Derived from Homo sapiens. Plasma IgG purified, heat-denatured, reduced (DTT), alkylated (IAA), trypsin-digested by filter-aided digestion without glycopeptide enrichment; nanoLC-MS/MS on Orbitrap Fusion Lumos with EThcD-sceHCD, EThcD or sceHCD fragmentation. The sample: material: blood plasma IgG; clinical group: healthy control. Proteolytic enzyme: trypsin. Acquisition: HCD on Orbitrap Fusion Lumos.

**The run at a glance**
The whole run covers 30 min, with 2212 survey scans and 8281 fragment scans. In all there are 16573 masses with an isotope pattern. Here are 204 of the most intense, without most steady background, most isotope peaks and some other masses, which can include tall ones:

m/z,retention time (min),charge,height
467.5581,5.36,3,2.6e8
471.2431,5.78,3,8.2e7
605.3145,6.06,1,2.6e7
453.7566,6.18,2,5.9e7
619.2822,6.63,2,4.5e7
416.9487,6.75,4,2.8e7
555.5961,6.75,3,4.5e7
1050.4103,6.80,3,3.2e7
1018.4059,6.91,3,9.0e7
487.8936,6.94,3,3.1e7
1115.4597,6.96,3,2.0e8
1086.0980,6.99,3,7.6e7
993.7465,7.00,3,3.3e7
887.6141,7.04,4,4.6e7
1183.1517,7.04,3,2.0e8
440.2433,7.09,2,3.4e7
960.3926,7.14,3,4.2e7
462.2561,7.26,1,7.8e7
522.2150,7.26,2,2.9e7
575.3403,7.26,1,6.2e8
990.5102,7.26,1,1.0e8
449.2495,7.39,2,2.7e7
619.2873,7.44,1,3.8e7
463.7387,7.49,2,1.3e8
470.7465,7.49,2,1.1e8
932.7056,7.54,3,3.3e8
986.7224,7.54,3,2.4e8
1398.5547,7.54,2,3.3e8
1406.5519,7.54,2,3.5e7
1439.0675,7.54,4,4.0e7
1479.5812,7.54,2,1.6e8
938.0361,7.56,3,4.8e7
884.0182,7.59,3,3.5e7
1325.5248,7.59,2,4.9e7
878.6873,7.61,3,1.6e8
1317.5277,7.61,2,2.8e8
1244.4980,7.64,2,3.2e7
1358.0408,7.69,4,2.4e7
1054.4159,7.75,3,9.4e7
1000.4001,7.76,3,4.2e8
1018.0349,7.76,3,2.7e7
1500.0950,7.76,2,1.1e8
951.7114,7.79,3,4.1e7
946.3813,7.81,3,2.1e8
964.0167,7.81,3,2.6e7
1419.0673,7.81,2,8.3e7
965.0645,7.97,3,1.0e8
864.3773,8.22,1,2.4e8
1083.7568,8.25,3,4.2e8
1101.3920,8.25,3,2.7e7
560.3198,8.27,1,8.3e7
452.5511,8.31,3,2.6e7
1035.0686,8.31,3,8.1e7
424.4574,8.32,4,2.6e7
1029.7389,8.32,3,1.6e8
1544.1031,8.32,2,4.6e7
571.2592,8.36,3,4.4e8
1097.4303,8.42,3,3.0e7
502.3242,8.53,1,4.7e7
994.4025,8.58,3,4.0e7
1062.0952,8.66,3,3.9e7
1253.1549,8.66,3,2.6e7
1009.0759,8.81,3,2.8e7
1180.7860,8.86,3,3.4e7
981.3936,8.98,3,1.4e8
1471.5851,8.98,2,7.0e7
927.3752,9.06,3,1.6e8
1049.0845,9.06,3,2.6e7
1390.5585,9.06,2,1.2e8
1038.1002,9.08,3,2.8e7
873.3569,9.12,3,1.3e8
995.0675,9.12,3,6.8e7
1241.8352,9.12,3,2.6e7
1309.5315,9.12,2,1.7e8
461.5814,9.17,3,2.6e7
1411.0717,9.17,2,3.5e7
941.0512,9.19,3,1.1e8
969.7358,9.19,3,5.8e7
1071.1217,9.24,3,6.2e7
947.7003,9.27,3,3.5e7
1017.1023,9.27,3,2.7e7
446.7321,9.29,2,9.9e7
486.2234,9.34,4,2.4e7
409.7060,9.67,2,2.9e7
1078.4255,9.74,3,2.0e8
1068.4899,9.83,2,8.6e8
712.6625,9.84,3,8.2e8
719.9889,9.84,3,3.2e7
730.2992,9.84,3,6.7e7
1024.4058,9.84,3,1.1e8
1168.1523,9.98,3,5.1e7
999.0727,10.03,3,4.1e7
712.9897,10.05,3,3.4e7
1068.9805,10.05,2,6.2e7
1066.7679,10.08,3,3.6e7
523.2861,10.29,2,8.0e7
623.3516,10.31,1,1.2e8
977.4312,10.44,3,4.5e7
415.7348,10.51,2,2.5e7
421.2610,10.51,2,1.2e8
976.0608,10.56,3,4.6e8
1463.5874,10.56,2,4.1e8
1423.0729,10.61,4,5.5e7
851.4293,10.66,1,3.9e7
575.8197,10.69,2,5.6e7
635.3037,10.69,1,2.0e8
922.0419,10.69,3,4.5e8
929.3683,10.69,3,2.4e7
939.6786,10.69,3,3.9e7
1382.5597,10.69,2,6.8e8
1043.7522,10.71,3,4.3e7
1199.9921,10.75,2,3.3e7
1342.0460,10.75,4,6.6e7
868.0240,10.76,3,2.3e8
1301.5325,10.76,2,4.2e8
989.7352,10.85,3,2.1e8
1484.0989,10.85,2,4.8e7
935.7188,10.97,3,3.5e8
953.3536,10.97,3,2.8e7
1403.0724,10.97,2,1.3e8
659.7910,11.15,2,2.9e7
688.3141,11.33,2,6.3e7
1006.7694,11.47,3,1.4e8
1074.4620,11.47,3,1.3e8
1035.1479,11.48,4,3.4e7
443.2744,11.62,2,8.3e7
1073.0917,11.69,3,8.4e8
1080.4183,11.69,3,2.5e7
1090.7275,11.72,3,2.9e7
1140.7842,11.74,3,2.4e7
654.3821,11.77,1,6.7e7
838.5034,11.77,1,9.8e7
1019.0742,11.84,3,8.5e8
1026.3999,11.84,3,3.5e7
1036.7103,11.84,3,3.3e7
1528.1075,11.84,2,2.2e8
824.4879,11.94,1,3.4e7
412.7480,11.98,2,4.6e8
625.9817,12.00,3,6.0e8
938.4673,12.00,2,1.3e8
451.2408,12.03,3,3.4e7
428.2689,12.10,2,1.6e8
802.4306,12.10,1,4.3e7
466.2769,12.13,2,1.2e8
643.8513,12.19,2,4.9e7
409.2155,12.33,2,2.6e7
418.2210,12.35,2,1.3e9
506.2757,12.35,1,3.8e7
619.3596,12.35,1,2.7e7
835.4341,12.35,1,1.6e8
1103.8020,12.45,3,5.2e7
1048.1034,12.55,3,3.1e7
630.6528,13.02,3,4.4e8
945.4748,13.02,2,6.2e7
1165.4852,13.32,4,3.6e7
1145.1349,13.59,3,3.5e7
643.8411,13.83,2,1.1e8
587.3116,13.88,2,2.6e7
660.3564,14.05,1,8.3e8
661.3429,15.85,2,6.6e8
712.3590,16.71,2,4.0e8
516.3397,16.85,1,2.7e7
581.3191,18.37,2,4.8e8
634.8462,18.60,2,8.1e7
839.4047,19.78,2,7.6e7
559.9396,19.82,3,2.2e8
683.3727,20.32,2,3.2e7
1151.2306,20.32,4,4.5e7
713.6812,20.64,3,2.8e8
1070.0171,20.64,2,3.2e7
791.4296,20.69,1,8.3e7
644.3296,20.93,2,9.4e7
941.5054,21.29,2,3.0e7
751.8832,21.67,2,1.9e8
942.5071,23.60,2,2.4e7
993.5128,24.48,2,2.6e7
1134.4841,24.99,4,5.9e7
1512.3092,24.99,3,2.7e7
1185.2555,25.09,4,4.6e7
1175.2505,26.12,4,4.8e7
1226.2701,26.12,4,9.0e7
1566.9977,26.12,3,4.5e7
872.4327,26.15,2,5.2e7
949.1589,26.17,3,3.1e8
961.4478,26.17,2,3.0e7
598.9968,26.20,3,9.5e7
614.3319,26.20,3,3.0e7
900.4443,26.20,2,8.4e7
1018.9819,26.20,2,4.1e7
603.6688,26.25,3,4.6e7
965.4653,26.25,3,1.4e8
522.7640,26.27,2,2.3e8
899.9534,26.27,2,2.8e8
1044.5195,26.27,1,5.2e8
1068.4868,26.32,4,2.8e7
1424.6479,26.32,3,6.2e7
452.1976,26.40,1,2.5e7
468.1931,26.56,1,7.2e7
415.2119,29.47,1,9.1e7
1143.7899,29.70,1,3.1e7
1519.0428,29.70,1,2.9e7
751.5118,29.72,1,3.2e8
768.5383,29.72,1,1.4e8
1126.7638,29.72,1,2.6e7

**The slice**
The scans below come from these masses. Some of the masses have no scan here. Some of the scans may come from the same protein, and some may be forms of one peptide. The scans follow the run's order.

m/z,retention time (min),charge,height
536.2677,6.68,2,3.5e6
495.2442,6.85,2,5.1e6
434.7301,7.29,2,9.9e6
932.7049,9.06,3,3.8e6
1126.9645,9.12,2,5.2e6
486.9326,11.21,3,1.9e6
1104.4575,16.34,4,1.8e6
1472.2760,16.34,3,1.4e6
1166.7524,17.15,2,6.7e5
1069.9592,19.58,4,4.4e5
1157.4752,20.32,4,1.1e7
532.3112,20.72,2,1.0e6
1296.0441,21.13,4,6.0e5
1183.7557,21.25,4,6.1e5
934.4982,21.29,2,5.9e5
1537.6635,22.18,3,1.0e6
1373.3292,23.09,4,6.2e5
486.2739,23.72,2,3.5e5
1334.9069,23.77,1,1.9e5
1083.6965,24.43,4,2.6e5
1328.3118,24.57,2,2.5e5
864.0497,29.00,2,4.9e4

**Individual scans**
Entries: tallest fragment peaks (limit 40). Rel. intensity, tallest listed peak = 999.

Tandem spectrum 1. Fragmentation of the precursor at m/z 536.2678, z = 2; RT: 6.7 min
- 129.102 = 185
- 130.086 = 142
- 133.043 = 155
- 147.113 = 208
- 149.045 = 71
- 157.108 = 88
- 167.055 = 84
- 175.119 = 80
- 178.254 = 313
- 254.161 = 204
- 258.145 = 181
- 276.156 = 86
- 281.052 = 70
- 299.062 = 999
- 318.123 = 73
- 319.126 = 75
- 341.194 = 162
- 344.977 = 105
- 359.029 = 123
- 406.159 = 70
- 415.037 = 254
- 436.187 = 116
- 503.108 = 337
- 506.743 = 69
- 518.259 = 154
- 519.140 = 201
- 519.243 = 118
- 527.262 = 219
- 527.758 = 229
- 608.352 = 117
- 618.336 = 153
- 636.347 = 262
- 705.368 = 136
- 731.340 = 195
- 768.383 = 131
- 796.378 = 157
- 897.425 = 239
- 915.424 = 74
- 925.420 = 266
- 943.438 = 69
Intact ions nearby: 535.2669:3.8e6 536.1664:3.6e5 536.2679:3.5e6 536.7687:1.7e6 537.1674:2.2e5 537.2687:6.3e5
Call: RPSPPTC(+57.02)EK
Probability: 99%
From: C4b-binding protein alpha chain (C4BPA, P04003)
Identified fragments: {"129.102": "y1-H2O", "130.086": "y1-NH3", "133.043": "imm(C(cam))", "147.113": "y1", "254.161": "b2", "258.145": "y2-H2O", "276.156": "y2", "341.194": "b3", "436.187": "y3", "527.262": "parent-H2O 2+", "527.758": "parent-NH3 2+", "608.352": "a6", "618.336": "b6-H2O", "636.347": "b6", "731.340": "y6", "768.383": "a7", "796.378": "b7", "897.425": "a8", "915.424": "y8", "925.420": "b8"}

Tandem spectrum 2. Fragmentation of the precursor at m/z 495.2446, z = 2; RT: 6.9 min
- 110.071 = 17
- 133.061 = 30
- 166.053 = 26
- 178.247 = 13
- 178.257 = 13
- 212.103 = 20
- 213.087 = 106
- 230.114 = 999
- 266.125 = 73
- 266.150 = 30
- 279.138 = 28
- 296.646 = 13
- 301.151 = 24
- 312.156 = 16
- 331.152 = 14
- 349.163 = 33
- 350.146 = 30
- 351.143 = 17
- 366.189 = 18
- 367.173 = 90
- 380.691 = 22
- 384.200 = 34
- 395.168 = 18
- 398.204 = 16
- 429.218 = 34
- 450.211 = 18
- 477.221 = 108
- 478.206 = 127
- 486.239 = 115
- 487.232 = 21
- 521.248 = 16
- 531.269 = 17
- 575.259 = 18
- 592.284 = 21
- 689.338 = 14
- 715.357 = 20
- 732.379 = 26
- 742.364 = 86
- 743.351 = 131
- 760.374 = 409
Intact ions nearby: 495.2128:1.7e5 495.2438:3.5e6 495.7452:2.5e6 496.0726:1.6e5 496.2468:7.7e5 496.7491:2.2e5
Call: QTHQPPAPN
Probability: 99%
From: Complement C1q subcomponent subunit C (C1QC, P02747)
Identified fragments: {"110.071": "imm(H)", "133.061": "y1", "212.103": "b2-H2O", "213.087": "b2-NH3", "230.114": "b2", "266.125": "internal HQ", "266.150": "internal PPA", "296.646": "b5 2+", "301.151": "y3", "349.163": "b3-H2O", "350.146": "b3-NH3", "367.173": "b3", "380.691": "b7 2+", "398.204": "y4", "429.218": "b8 2+", "477.221": "b4-H2O", "478.206": "b4-NH3", "486.239": "parent-H2O 2+", "575.259": "b5-NH3", "592.284": "b5", "689.338": "b6", "732.379": "a7", "742.364": "b7-H2O", "743.351": "b7-NH3", "760.374": "b7"}

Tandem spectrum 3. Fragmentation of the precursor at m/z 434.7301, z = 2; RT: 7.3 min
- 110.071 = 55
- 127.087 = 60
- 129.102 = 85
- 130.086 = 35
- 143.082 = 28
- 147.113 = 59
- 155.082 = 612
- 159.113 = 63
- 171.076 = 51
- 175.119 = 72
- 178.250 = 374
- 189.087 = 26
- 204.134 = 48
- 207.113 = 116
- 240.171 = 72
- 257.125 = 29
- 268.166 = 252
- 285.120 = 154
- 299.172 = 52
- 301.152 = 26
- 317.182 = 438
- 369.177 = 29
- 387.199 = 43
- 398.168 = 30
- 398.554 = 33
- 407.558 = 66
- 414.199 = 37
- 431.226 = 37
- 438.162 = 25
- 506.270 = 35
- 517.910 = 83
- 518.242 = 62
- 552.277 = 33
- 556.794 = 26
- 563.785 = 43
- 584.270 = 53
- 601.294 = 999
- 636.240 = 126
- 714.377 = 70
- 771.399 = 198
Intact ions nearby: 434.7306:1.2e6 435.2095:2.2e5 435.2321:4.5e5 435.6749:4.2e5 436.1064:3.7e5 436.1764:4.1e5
Call: no peptide assigned

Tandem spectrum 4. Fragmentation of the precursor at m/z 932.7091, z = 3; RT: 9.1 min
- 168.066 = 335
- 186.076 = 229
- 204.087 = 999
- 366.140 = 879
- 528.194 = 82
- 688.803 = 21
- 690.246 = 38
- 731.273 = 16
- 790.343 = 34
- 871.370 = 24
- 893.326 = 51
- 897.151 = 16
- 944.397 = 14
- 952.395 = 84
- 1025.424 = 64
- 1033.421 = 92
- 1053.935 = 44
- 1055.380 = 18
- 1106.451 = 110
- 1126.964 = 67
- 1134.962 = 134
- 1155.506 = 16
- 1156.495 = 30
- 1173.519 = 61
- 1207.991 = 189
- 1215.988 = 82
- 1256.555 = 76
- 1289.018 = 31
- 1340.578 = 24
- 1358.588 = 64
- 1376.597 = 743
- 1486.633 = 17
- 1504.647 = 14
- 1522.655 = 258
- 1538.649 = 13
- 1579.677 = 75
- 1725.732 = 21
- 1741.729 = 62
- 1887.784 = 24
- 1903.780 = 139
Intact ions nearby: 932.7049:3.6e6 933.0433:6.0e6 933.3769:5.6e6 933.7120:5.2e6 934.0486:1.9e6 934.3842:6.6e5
Call: no reliable match

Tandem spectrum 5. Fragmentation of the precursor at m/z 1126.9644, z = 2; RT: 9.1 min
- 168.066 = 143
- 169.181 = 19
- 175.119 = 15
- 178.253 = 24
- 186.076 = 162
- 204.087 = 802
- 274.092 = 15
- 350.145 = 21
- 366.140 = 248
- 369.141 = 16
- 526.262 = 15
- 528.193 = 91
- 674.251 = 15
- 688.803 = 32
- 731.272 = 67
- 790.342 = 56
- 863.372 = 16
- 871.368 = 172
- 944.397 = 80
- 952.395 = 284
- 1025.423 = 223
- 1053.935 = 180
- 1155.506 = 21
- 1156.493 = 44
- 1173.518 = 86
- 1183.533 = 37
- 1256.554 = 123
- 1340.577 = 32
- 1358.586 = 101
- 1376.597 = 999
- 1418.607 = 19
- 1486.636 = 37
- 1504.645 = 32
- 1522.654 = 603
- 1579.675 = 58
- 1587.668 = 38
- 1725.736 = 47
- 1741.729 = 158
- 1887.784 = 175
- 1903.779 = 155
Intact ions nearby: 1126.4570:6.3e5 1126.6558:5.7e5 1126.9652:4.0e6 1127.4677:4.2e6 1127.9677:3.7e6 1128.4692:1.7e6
Call: no confident match

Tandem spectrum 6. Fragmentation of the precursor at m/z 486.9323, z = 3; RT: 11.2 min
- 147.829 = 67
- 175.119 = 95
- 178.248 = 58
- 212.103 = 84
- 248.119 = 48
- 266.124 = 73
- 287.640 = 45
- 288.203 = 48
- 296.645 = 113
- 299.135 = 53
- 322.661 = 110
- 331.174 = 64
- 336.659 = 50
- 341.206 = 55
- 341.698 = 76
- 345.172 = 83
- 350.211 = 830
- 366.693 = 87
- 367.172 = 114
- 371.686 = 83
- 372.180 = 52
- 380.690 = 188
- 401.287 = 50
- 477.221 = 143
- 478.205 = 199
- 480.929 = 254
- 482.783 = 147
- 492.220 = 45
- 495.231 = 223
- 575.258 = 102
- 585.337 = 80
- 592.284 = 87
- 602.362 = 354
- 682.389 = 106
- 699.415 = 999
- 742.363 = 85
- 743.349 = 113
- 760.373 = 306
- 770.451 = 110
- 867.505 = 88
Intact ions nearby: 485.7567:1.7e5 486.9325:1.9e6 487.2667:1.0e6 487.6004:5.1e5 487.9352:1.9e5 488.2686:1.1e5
Against scan 2, this peptide measures about 469.30 Da heavier. Shared peaks include scan 2's b3, b5, b5 2+, b7 and b7 2+. Moved by the same mass: scan 2's y1 to 602.362 (y5 here), y3 to 770.451 (y7 here), y4 to 867.505 (y8 here).
Call: QTHQPPAPNSLIR
Probability: 99%
From: Complement C1q subcomponent subunit C (C1QC, P02747)
Identified fragments: {"175.119": "y1", "212.103": "b2-H2O", "248.119": "b4 2+", "266.124": "internal HQ", "287.640": "b5-H2O 2+", "288.203": "y2", "296.645": "b5 2+", "299.135": "internal PNS", "336.659": "b6-NH3 2+", "341.206": "y6-H2O 2+", "341.698": "y6-NH3 2+", "345.172": "b6 2+", "350.211": "y6 2+", "367.172": "b3", "371.686": "b7-H2O 2+", "372.180": "b7-NH3 2+", "380.690": "b7 2+", "401.287": "y3", "477.221": "b4-H2O", "478.205": "b4-NH3", "480.929": "parent-H2O 3+", "482.783": "y9 2+", "495.231": "b4", "575.258": "b5-NH3", "585.337": "y5-NH3", "592.284": "b5", "602.362": "y5", "682.389": "y6-NH3", "699.415": "y6", "742.363": "b7-H2O", "743.349": "b7-NH3", "760.373": "b7", "770.451": "y7", "867.505": "y8"}

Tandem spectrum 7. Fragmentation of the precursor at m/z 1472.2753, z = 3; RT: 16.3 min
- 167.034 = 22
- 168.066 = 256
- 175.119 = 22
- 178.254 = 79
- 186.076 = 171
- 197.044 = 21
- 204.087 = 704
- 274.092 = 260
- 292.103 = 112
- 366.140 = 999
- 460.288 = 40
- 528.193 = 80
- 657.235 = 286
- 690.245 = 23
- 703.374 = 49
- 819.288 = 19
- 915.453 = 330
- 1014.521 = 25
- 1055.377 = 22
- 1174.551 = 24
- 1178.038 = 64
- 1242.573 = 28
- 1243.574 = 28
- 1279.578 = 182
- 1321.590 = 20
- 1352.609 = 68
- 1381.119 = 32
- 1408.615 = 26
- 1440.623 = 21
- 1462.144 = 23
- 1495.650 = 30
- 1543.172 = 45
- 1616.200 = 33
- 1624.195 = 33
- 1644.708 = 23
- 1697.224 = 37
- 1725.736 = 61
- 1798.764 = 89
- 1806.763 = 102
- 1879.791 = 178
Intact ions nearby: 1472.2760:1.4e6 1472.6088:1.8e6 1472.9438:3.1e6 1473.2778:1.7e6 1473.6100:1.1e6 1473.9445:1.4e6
Call: GLTFQQN(+2059.73)ASSM(+15.99)C(+57.02)VPDQDTAIR
Probability: 90%
From: Immunoglobulin heavy constant mu (IGHM, P01871) (or a close relative)
Identified fragments: {"168.066": "ox HexNAc-2H2O", "175.119": "y1", "186.076": "ox HexNAc-H2O", "204.087": "ox HexNAc", "274.092": "ox NeuAc-H2O", "292.103": "ox NeuAc", "366.140": "ox HexHexNAc", "460.288": "y4", "528.193": "ox Hex2HexNAc", "657.235": "ox HexHexNAcNeuAc", "703.374": "y6", "915.453": "y8", "1014.521": "y9", "1174.551": "y10", "1178.038": "Y0 2+", "1279.578": "Y1 2+", "1321.590": "y11", "1352.609": "Y1+Fuc 2+", "1381.119": "Y2 2+", "1408.615": "y12", "1440.623": "b13", "1462.144": "Y3 2+", "1495.650": "y13", "1543.172": "Y4 2+", "1624.195": "Y5 2+"}

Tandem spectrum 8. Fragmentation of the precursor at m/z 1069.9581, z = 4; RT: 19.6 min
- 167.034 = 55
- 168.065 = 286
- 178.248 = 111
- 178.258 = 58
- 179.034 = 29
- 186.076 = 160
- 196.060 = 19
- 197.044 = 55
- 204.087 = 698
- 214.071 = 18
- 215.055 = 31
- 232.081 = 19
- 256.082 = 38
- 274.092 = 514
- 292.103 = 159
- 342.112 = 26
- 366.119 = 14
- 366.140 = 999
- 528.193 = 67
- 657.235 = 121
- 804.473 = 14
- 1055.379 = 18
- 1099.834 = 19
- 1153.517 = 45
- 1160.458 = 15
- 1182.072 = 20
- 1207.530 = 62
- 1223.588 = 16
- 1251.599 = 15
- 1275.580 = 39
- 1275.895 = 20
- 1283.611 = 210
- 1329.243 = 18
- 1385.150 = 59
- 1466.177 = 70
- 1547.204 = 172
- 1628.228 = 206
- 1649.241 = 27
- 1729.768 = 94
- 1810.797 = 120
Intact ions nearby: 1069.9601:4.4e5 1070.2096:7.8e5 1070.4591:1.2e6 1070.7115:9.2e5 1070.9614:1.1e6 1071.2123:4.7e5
Call: none found

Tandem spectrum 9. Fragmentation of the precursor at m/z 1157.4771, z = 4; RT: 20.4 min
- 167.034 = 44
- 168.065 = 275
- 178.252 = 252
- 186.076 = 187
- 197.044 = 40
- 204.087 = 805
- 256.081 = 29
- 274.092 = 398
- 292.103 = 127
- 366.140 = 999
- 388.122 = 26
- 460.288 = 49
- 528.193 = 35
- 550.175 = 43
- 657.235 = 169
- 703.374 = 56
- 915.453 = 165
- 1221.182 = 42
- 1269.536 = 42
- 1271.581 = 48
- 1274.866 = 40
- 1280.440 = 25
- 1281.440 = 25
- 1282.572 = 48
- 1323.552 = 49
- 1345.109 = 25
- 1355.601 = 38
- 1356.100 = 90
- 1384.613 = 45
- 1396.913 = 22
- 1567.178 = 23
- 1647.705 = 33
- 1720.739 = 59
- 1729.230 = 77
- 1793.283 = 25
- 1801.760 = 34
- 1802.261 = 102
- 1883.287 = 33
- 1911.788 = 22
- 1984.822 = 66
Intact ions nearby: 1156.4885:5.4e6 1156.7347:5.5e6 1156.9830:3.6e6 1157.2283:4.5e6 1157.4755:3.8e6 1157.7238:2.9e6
Call: unknown

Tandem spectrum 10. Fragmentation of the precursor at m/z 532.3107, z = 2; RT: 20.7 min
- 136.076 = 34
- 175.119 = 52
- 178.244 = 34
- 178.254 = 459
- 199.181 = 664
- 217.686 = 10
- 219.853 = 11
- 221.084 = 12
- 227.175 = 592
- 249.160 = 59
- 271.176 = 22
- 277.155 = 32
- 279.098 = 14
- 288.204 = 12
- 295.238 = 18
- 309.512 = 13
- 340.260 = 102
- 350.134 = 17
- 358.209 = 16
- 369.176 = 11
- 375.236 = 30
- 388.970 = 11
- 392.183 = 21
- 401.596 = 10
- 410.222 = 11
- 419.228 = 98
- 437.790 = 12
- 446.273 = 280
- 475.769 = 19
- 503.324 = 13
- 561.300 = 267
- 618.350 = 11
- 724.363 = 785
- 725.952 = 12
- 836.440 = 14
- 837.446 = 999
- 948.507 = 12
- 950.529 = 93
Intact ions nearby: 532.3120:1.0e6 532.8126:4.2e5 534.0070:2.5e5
Call: no peptide assigned

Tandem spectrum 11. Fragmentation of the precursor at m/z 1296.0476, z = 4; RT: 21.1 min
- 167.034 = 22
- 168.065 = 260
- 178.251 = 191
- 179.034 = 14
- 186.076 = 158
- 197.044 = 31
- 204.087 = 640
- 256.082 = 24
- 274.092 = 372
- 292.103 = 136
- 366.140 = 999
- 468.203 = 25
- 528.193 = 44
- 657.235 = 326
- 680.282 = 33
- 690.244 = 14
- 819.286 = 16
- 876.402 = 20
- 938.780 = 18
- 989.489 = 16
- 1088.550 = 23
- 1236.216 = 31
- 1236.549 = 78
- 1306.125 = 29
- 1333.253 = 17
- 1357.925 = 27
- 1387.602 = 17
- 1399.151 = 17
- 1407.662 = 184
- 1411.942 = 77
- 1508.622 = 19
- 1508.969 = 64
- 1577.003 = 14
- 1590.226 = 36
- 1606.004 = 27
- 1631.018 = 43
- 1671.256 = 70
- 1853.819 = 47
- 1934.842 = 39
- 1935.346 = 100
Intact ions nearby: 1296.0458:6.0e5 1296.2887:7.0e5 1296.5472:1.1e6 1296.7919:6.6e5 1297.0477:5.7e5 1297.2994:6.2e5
Call: LGHC(+57.02)PDPVLVNGEFSSSGPVN(+2569.90)VSDK
Probability: 90%
From: C4b-binding protein beta chain (C4BPB, P20851)
Identified fragments: {"168.065": "ox HexNAc-2H2O", "186.076": "ox HexNAc-H2O", "204.087": "ox HexNAc", "274.092": "ox NeuAc-H2O", "292.103": "ox NeuAc", "366.140": "ox HexHexNAc", "468.203": "b4", "528.193": "ox Hex2HexNAc", "657.235": "ox HexHexNAcNeuAc", "680.282": "b6", "876.402": "b8", "938.780": "Y1 3+", "989.489": "b9", "1088.550": "b10", "1306.125": "Y0 2+", "1407.662": "Y1 2+", "1590.226": "Y3 2+", "1671.256": "Y4 2+"}

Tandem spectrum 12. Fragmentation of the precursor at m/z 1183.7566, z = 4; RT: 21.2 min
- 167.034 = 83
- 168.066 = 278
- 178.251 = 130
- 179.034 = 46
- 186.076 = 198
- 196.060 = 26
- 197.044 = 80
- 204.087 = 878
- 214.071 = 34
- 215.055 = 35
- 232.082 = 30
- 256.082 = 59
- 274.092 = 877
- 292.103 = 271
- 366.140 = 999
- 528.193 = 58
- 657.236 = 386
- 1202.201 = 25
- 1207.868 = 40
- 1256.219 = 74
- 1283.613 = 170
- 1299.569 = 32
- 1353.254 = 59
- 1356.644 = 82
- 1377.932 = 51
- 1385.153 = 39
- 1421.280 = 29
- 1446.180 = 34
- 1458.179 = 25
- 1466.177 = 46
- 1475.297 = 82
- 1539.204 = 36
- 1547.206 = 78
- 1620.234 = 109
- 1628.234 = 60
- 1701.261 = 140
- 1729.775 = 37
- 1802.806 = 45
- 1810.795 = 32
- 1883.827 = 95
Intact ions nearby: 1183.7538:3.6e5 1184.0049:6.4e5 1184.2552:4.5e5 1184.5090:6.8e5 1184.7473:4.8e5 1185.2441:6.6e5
Call: not identified

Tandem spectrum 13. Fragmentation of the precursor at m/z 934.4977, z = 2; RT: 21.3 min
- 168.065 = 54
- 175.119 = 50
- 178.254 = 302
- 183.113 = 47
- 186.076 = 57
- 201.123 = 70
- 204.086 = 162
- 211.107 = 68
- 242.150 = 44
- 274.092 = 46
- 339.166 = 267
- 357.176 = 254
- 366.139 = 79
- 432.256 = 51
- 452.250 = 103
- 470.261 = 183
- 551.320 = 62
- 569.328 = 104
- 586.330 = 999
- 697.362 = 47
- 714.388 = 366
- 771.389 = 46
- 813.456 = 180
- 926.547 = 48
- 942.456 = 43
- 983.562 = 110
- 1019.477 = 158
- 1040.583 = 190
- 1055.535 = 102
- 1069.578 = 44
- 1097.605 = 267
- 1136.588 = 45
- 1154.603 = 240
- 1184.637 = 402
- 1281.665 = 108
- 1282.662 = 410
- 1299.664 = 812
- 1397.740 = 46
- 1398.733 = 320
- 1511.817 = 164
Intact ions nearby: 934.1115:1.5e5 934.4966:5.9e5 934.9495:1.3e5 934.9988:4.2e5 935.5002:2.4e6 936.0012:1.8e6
Call: not identified

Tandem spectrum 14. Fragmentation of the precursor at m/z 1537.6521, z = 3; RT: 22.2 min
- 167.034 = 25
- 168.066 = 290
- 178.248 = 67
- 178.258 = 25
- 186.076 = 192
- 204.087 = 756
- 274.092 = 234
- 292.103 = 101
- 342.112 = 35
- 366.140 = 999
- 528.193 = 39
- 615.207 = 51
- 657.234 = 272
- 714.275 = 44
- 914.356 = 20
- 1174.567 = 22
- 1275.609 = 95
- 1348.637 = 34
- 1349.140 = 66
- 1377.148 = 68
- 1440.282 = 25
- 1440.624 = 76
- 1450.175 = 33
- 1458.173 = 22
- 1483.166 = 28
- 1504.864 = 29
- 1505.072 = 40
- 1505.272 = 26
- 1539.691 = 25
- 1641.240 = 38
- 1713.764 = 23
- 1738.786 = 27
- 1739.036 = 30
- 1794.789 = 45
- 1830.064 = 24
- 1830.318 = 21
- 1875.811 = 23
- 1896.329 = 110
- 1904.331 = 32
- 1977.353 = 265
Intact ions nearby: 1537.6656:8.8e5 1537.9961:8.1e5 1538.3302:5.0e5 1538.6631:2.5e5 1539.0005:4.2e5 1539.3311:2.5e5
Call: not identified

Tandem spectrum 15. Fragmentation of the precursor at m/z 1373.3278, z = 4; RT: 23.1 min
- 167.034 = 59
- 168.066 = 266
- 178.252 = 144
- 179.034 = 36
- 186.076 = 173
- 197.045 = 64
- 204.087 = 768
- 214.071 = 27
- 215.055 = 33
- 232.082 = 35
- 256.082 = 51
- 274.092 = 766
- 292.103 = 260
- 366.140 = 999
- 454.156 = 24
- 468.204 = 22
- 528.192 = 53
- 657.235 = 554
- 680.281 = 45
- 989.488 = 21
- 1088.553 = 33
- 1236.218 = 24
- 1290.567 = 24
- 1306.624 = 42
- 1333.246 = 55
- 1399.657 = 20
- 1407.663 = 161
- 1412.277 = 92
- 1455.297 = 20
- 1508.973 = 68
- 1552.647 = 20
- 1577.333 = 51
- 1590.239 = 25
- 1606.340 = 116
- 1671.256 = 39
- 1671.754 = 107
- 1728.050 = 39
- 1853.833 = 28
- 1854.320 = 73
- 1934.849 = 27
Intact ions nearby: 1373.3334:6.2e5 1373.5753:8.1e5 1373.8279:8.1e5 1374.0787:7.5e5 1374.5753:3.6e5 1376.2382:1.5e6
Call: LGHC(+57.02)PDPVLVNGEFSSSGPVNVSDK carrying about 2879 Da of N-glycan of unsettled composition
Probability: 90%
From: C4b-binding protein beta chain (C4BPB, P20851)
Identified fragments: {"168.066": "ox HexNAc-2H2O", "186.076": "ox HexNAc-H2O", "204.087": "ox HexNAc", "274.092": "ox NeuAc-H2O", "292.103": "ox NeuAc", "366.140": "ox HexHexNAc", "468.204": "b4", "528.192": "ox Hex2HexNAc", "657.235": "ox HexHexNAcNeuAc", "680.281": "b6", "989.488": "b9", "1088.553": "b10", "1407.663": "Y1 2+", "1590.239": "Y3 2+", "1671.256": "Y4 2+", "1671.754": "Y4 2+ isotope", "1853.833": "b18"}

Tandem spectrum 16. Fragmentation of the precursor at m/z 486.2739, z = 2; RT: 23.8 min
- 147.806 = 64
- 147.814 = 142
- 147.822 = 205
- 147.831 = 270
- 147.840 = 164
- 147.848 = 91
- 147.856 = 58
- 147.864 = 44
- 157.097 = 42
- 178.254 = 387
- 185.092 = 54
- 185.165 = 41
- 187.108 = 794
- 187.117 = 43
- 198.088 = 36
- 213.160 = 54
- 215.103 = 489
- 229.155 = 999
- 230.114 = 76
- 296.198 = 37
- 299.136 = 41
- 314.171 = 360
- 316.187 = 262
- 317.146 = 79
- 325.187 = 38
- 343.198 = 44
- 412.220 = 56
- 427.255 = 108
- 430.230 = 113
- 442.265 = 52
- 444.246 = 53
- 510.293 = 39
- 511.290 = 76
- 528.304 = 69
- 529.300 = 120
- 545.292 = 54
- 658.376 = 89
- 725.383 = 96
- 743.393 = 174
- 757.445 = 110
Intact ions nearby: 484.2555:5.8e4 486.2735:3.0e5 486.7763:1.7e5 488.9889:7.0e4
Call: LTVEVDAPK
Probability: 60%
From: Keratin, type I cytoskeletal 18 (KRT18, P05783) (or a close relative), if the peptide is right
Identified fragments: {"296.198": "b3-H2O", "412.220": "y4-H2O", "430.230": "y4", "511.290": "y5-H2O", "529.300": "y5"}

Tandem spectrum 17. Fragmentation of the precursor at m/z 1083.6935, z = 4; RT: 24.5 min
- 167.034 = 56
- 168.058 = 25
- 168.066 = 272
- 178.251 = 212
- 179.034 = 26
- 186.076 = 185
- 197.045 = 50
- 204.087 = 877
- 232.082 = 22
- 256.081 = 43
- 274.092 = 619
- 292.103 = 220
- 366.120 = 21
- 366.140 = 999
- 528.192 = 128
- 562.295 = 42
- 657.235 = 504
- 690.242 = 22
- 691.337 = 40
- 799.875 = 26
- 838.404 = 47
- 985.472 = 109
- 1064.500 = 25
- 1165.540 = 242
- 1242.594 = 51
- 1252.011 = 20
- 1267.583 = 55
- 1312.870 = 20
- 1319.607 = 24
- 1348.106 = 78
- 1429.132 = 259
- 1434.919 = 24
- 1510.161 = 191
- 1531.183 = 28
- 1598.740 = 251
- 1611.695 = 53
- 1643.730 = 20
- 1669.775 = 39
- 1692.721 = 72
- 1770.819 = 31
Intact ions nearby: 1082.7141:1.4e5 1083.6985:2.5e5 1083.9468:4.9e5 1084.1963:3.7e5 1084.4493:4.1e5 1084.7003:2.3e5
Call: EN(+2204.77)LTAPGSDSAVFFEQGTTR
Probability: 90%
From: Ceruloplasmin (CP, P00450)
Identified fragments: {"168.066": "ox HexNAc-2H2O", "186.076": "ox HexNAc-H2O", "204.087": "ox HexNAc", "274.092": "ox NeuAc-H2O", "292.103": "ox NeuAc", "366.140": "ox HexHexNAc", "528.192": "ox Hex2HexNAc", "562.295": "y5", "657.235": "ox HexHexNAcNeuAc", "691.337": "y6", "799.875": "y15 2+", "838.404": "y7", "985.472": "y8", "1165.540": "Y1 2+", "1348.106": "Y3 2+", "1429.132": "Y4 2+", "1510.161": "Y5 2+", "1598.740": "y15", "1669.775": "y16", "1770.819": "y17"}

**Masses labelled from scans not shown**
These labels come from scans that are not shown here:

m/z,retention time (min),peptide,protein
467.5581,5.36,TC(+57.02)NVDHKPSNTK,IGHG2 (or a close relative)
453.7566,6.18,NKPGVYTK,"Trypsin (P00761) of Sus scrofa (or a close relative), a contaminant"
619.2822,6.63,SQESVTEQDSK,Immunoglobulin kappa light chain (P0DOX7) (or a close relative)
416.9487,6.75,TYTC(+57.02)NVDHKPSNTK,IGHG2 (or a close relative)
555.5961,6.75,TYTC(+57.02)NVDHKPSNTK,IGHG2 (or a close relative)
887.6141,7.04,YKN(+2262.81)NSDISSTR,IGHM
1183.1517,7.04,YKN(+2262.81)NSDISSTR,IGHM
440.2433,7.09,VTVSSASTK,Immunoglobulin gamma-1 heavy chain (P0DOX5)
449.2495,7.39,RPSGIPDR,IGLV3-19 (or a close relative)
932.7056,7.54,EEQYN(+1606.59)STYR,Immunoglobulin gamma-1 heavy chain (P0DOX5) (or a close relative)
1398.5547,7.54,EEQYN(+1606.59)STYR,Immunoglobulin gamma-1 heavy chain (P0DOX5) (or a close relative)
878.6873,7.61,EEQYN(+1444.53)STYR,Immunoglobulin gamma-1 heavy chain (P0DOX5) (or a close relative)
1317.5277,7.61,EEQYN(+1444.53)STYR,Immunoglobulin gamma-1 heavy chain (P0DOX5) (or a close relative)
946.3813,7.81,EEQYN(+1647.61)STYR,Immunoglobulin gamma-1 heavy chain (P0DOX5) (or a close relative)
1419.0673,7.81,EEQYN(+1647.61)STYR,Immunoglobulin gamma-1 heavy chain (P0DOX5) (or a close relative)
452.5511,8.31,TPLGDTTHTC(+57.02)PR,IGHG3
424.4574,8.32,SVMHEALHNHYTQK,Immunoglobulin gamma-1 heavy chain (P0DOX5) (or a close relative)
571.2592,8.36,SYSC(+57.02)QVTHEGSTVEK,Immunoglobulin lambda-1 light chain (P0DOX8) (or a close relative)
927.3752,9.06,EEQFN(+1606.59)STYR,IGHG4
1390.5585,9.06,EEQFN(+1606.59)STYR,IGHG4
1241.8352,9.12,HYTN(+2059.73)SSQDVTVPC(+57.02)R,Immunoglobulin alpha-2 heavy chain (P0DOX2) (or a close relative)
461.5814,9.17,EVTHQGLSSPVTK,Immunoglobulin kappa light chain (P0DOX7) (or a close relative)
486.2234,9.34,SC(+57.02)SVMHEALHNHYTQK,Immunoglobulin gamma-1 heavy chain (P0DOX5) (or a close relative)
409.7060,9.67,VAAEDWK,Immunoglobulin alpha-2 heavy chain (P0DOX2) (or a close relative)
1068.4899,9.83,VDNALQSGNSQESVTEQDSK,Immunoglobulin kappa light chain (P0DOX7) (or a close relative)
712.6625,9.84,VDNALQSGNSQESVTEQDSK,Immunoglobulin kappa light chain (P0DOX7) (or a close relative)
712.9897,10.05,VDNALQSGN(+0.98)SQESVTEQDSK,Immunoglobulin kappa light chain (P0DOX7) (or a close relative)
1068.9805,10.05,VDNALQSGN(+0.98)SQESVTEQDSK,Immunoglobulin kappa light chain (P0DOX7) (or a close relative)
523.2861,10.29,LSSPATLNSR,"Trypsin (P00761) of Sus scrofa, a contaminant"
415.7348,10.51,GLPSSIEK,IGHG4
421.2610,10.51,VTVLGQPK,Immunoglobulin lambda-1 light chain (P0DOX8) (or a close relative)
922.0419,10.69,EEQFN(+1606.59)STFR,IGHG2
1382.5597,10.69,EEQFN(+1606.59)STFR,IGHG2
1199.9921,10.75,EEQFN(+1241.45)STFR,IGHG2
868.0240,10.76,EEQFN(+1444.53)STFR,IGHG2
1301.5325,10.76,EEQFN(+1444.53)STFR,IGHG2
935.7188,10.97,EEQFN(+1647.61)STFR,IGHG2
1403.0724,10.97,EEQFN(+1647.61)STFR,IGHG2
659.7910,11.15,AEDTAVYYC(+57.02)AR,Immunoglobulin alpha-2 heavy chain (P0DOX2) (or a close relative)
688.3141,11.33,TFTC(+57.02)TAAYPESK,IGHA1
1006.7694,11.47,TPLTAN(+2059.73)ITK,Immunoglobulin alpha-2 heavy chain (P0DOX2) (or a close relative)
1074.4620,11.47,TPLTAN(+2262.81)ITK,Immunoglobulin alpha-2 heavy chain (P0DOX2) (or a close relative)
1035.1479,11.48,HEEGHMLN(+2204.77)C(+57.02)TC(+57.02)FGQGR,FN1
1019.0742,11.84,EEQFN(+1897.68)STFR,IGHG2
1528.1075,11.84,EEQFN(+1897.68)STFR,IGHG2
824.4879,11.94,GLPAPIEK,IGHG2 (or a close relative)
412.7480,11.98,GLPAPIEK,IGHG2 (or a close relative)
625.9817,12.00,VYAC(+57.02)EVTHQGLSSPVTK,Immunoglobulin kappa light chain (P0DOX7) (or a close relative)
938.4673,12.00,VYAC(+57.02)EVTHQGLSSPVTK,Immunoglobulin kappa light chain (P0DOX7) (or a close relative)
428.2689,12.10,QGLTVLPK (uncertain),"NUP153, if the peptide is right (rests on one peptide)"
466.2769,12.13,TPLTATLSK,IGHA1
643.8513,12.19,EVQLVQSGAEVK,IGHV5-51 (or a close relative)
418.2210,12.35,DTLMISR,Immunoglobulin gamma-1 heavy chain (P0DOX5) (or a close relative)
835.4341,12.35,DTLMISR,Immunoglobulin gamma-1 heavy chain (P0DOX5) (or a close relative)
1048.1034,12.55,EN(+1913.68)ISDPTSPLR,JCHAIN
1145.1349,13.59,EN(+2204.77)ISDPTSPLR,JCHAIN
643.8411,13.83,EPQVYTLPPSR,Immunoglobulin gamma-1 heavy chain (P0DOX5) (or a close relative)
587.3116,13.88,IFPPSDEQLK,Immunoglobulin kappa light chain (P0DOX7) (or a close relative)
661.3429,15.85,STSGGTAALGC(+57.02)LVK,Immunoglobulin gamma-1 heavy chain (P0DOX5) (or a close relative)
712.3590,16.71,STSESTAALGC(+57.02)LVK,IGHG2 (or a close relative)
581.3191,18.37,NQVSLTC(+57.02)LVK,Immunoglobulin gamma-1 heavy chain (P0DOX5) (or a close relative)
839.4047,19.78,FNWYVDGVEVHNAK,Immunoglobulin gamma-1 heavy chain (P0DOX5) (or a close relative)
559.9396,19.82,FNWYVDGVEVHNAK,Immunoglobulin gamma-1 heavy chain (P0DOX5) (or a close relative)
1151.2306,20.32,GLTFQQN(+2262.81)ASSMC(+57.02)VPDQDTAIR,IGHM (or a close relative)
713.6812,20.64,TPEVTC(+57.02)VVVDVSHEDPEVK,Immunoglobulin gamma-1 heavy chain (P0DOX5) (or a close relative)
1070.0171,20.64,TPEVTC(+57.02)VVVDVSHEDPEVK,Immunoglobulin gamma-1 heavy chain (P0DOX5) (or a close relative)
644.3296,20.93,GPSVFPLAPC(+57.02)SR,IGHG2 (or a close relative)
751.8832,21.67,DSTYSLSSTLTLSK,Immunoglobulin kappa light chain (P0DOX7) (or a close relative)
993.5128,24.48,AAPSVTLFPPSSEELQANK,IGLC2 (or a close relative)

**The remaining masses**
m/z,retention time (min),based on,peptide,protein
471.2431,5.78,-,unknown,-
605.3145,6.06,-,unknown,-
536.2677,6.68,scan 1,RPSPPTC(+57.02)EK,C4BPA
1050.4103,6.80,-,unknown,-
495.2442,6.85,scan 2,QTHQPPAPN,C1QC
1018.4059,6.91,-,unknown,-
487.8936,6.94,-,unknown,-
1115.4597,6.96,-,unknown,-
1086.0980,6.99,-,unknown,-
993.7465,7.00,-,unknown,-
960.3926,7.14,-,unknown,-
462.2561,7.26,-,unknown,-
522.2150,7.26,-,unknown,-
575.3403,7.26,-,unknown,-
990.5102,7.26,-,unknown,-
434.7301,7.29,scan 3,unknown,-
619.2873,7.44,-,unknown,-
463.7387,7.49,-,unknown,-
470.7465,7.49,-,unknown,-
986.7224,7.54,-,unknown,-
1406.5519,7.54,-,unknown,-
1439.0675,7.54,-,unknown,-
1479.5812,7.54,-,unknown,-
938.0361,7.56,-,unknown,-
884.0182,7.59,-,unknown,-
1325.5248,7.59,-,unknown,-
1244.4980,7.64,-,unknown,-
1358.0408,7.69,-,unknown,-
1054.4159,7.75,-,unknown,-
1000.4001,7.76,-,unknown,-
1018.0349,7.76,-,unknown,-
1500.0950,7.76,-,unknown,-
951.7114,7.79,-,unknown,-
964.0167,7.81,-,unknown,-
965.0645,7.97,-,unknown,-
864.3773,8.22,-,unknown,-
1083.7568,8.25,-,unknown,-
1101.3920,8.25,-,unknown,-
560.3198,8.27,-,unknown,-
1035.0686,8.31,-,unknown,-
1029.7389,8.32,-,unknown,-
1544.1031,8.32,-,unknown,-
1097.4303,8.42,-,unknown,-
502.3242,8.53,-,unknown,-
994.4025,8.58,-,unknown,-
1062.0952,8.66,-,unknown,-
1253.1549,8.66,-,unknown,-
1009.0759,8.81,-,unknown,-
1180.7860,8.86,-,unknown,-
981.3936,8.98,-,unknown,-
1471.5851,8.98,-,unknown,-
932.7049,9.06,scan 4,unknown,-
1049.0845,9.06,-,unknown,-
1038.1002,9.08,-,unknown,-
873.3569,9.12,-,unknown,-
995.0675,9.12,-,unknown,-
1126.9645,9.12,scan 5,unknown,-
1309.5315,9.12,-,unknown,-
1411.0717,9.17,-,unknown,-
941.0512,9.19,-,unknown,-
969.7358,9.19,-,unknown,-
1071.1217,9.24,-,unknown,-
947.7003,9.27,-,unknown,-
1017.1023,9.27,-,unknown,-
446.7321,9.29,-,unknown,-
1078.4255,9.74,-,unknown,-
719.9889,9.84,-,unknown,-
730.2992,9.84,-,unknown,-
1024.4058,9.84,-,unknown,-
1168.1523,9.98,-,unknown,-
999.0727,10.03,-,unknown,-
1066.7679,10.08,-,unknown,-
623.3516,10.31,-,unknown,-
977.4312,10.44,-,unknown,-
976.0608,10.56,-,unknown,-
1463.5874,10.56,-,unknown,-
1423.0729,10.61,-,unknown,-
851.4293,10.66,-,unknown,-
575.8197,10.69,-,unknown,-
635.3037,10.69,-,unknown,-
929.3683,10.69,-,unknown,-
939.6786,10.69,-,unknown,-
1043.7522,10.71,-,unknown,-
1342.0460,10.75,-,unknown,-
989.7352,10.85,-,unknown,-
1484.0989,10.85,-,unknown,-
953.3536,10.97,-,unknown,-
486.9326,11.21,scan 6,QTHQPPAPNSLIR,C1QC
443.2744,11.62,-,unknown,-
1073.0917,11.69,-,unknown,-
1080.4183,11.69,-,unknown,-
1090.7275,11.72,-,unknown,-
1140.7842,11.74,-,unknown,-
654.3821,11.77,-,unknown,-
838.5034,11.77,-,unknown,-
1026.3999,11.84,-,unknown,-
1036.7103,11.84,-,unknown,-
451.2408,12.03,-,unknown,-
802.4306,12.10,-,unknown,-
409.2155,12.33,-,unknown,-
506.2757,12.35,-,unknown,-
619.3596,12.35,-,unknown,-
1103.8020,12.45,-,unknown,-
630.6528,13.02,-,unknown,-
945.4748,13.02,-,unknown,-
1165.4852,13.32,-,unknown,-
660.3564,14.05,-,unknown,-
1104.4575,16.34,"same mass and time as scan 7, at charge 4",GLTFQQN(+2059.73)ASSM(+15.99)C(+57.02)VPDQDTAIR,IGHM (or a close relative)
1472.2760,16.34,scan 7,GLTFQQN(+2059.73)ASSM(+15.99)C(+57.02)VPDQDTAIR,IGHM (or a close relative)
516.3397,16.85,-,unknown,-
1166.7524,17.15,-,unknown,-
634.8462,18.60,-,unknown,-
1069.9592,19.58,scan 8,unknown,-
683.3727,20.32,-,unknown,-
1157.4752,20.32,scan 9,unknown,-
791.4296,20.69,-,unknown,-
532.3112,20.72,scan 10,unknown,-
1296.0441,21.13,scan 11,LGHC(+57.02)PDPVLVNGEFSSSGPVN(+2569.90)VSDK,C4BPB
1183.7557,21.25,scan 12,unknown,-
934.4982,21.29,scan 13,unknown,-
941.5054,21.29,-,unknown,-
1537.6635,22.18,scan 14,unknown,-
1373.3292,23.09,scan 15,"LGHC(+57.02)PDPVLVNGEFSSSGPVNVSDK, glycosylated (about 2879 Da of glycan, composition uncertain)",C4BPB
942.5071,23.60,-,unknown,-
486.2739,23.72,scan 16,LTVEVDAPK (uncertain),"KRT18 (or a close relative), if the peptide is right"
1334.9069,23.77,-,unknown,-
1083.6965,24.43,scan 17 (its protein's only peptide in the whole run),EN(+2204.77)LTAPGSDSAVFFEQGTTR,CP (rests on one peptide)
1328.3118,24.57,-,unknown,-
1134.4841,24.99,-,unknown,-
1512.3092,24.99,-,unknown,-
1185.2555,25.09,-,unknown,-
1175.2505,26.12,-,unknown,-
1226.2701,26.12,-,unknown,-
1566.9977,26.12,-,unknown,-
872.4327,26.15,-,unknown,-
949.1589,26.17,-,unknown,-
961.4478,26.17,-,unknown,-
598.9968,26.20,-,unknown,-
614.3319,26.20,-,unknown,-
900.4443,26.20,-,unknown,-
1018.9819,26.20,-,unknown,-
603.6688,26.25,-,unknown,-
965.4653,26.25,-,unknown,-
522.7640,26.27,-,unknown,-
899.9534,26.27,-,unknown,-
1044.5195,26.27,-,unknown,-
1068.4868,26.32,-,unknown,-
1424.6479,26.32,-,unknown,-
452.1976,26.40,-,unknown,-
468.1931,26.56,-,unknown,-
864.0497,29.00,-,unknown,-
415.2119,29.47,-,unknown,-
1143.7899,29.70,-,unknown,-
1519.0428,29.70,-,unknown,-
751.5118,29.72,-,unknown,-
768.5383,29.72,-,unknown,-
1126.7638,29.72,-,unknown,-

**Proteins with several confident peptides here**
- Scans 2 and 6: 2 peptides of Complement C1q subcomponent subunit C (C1QC, P02747). These scans cover residues 127-139 of its 245 residues.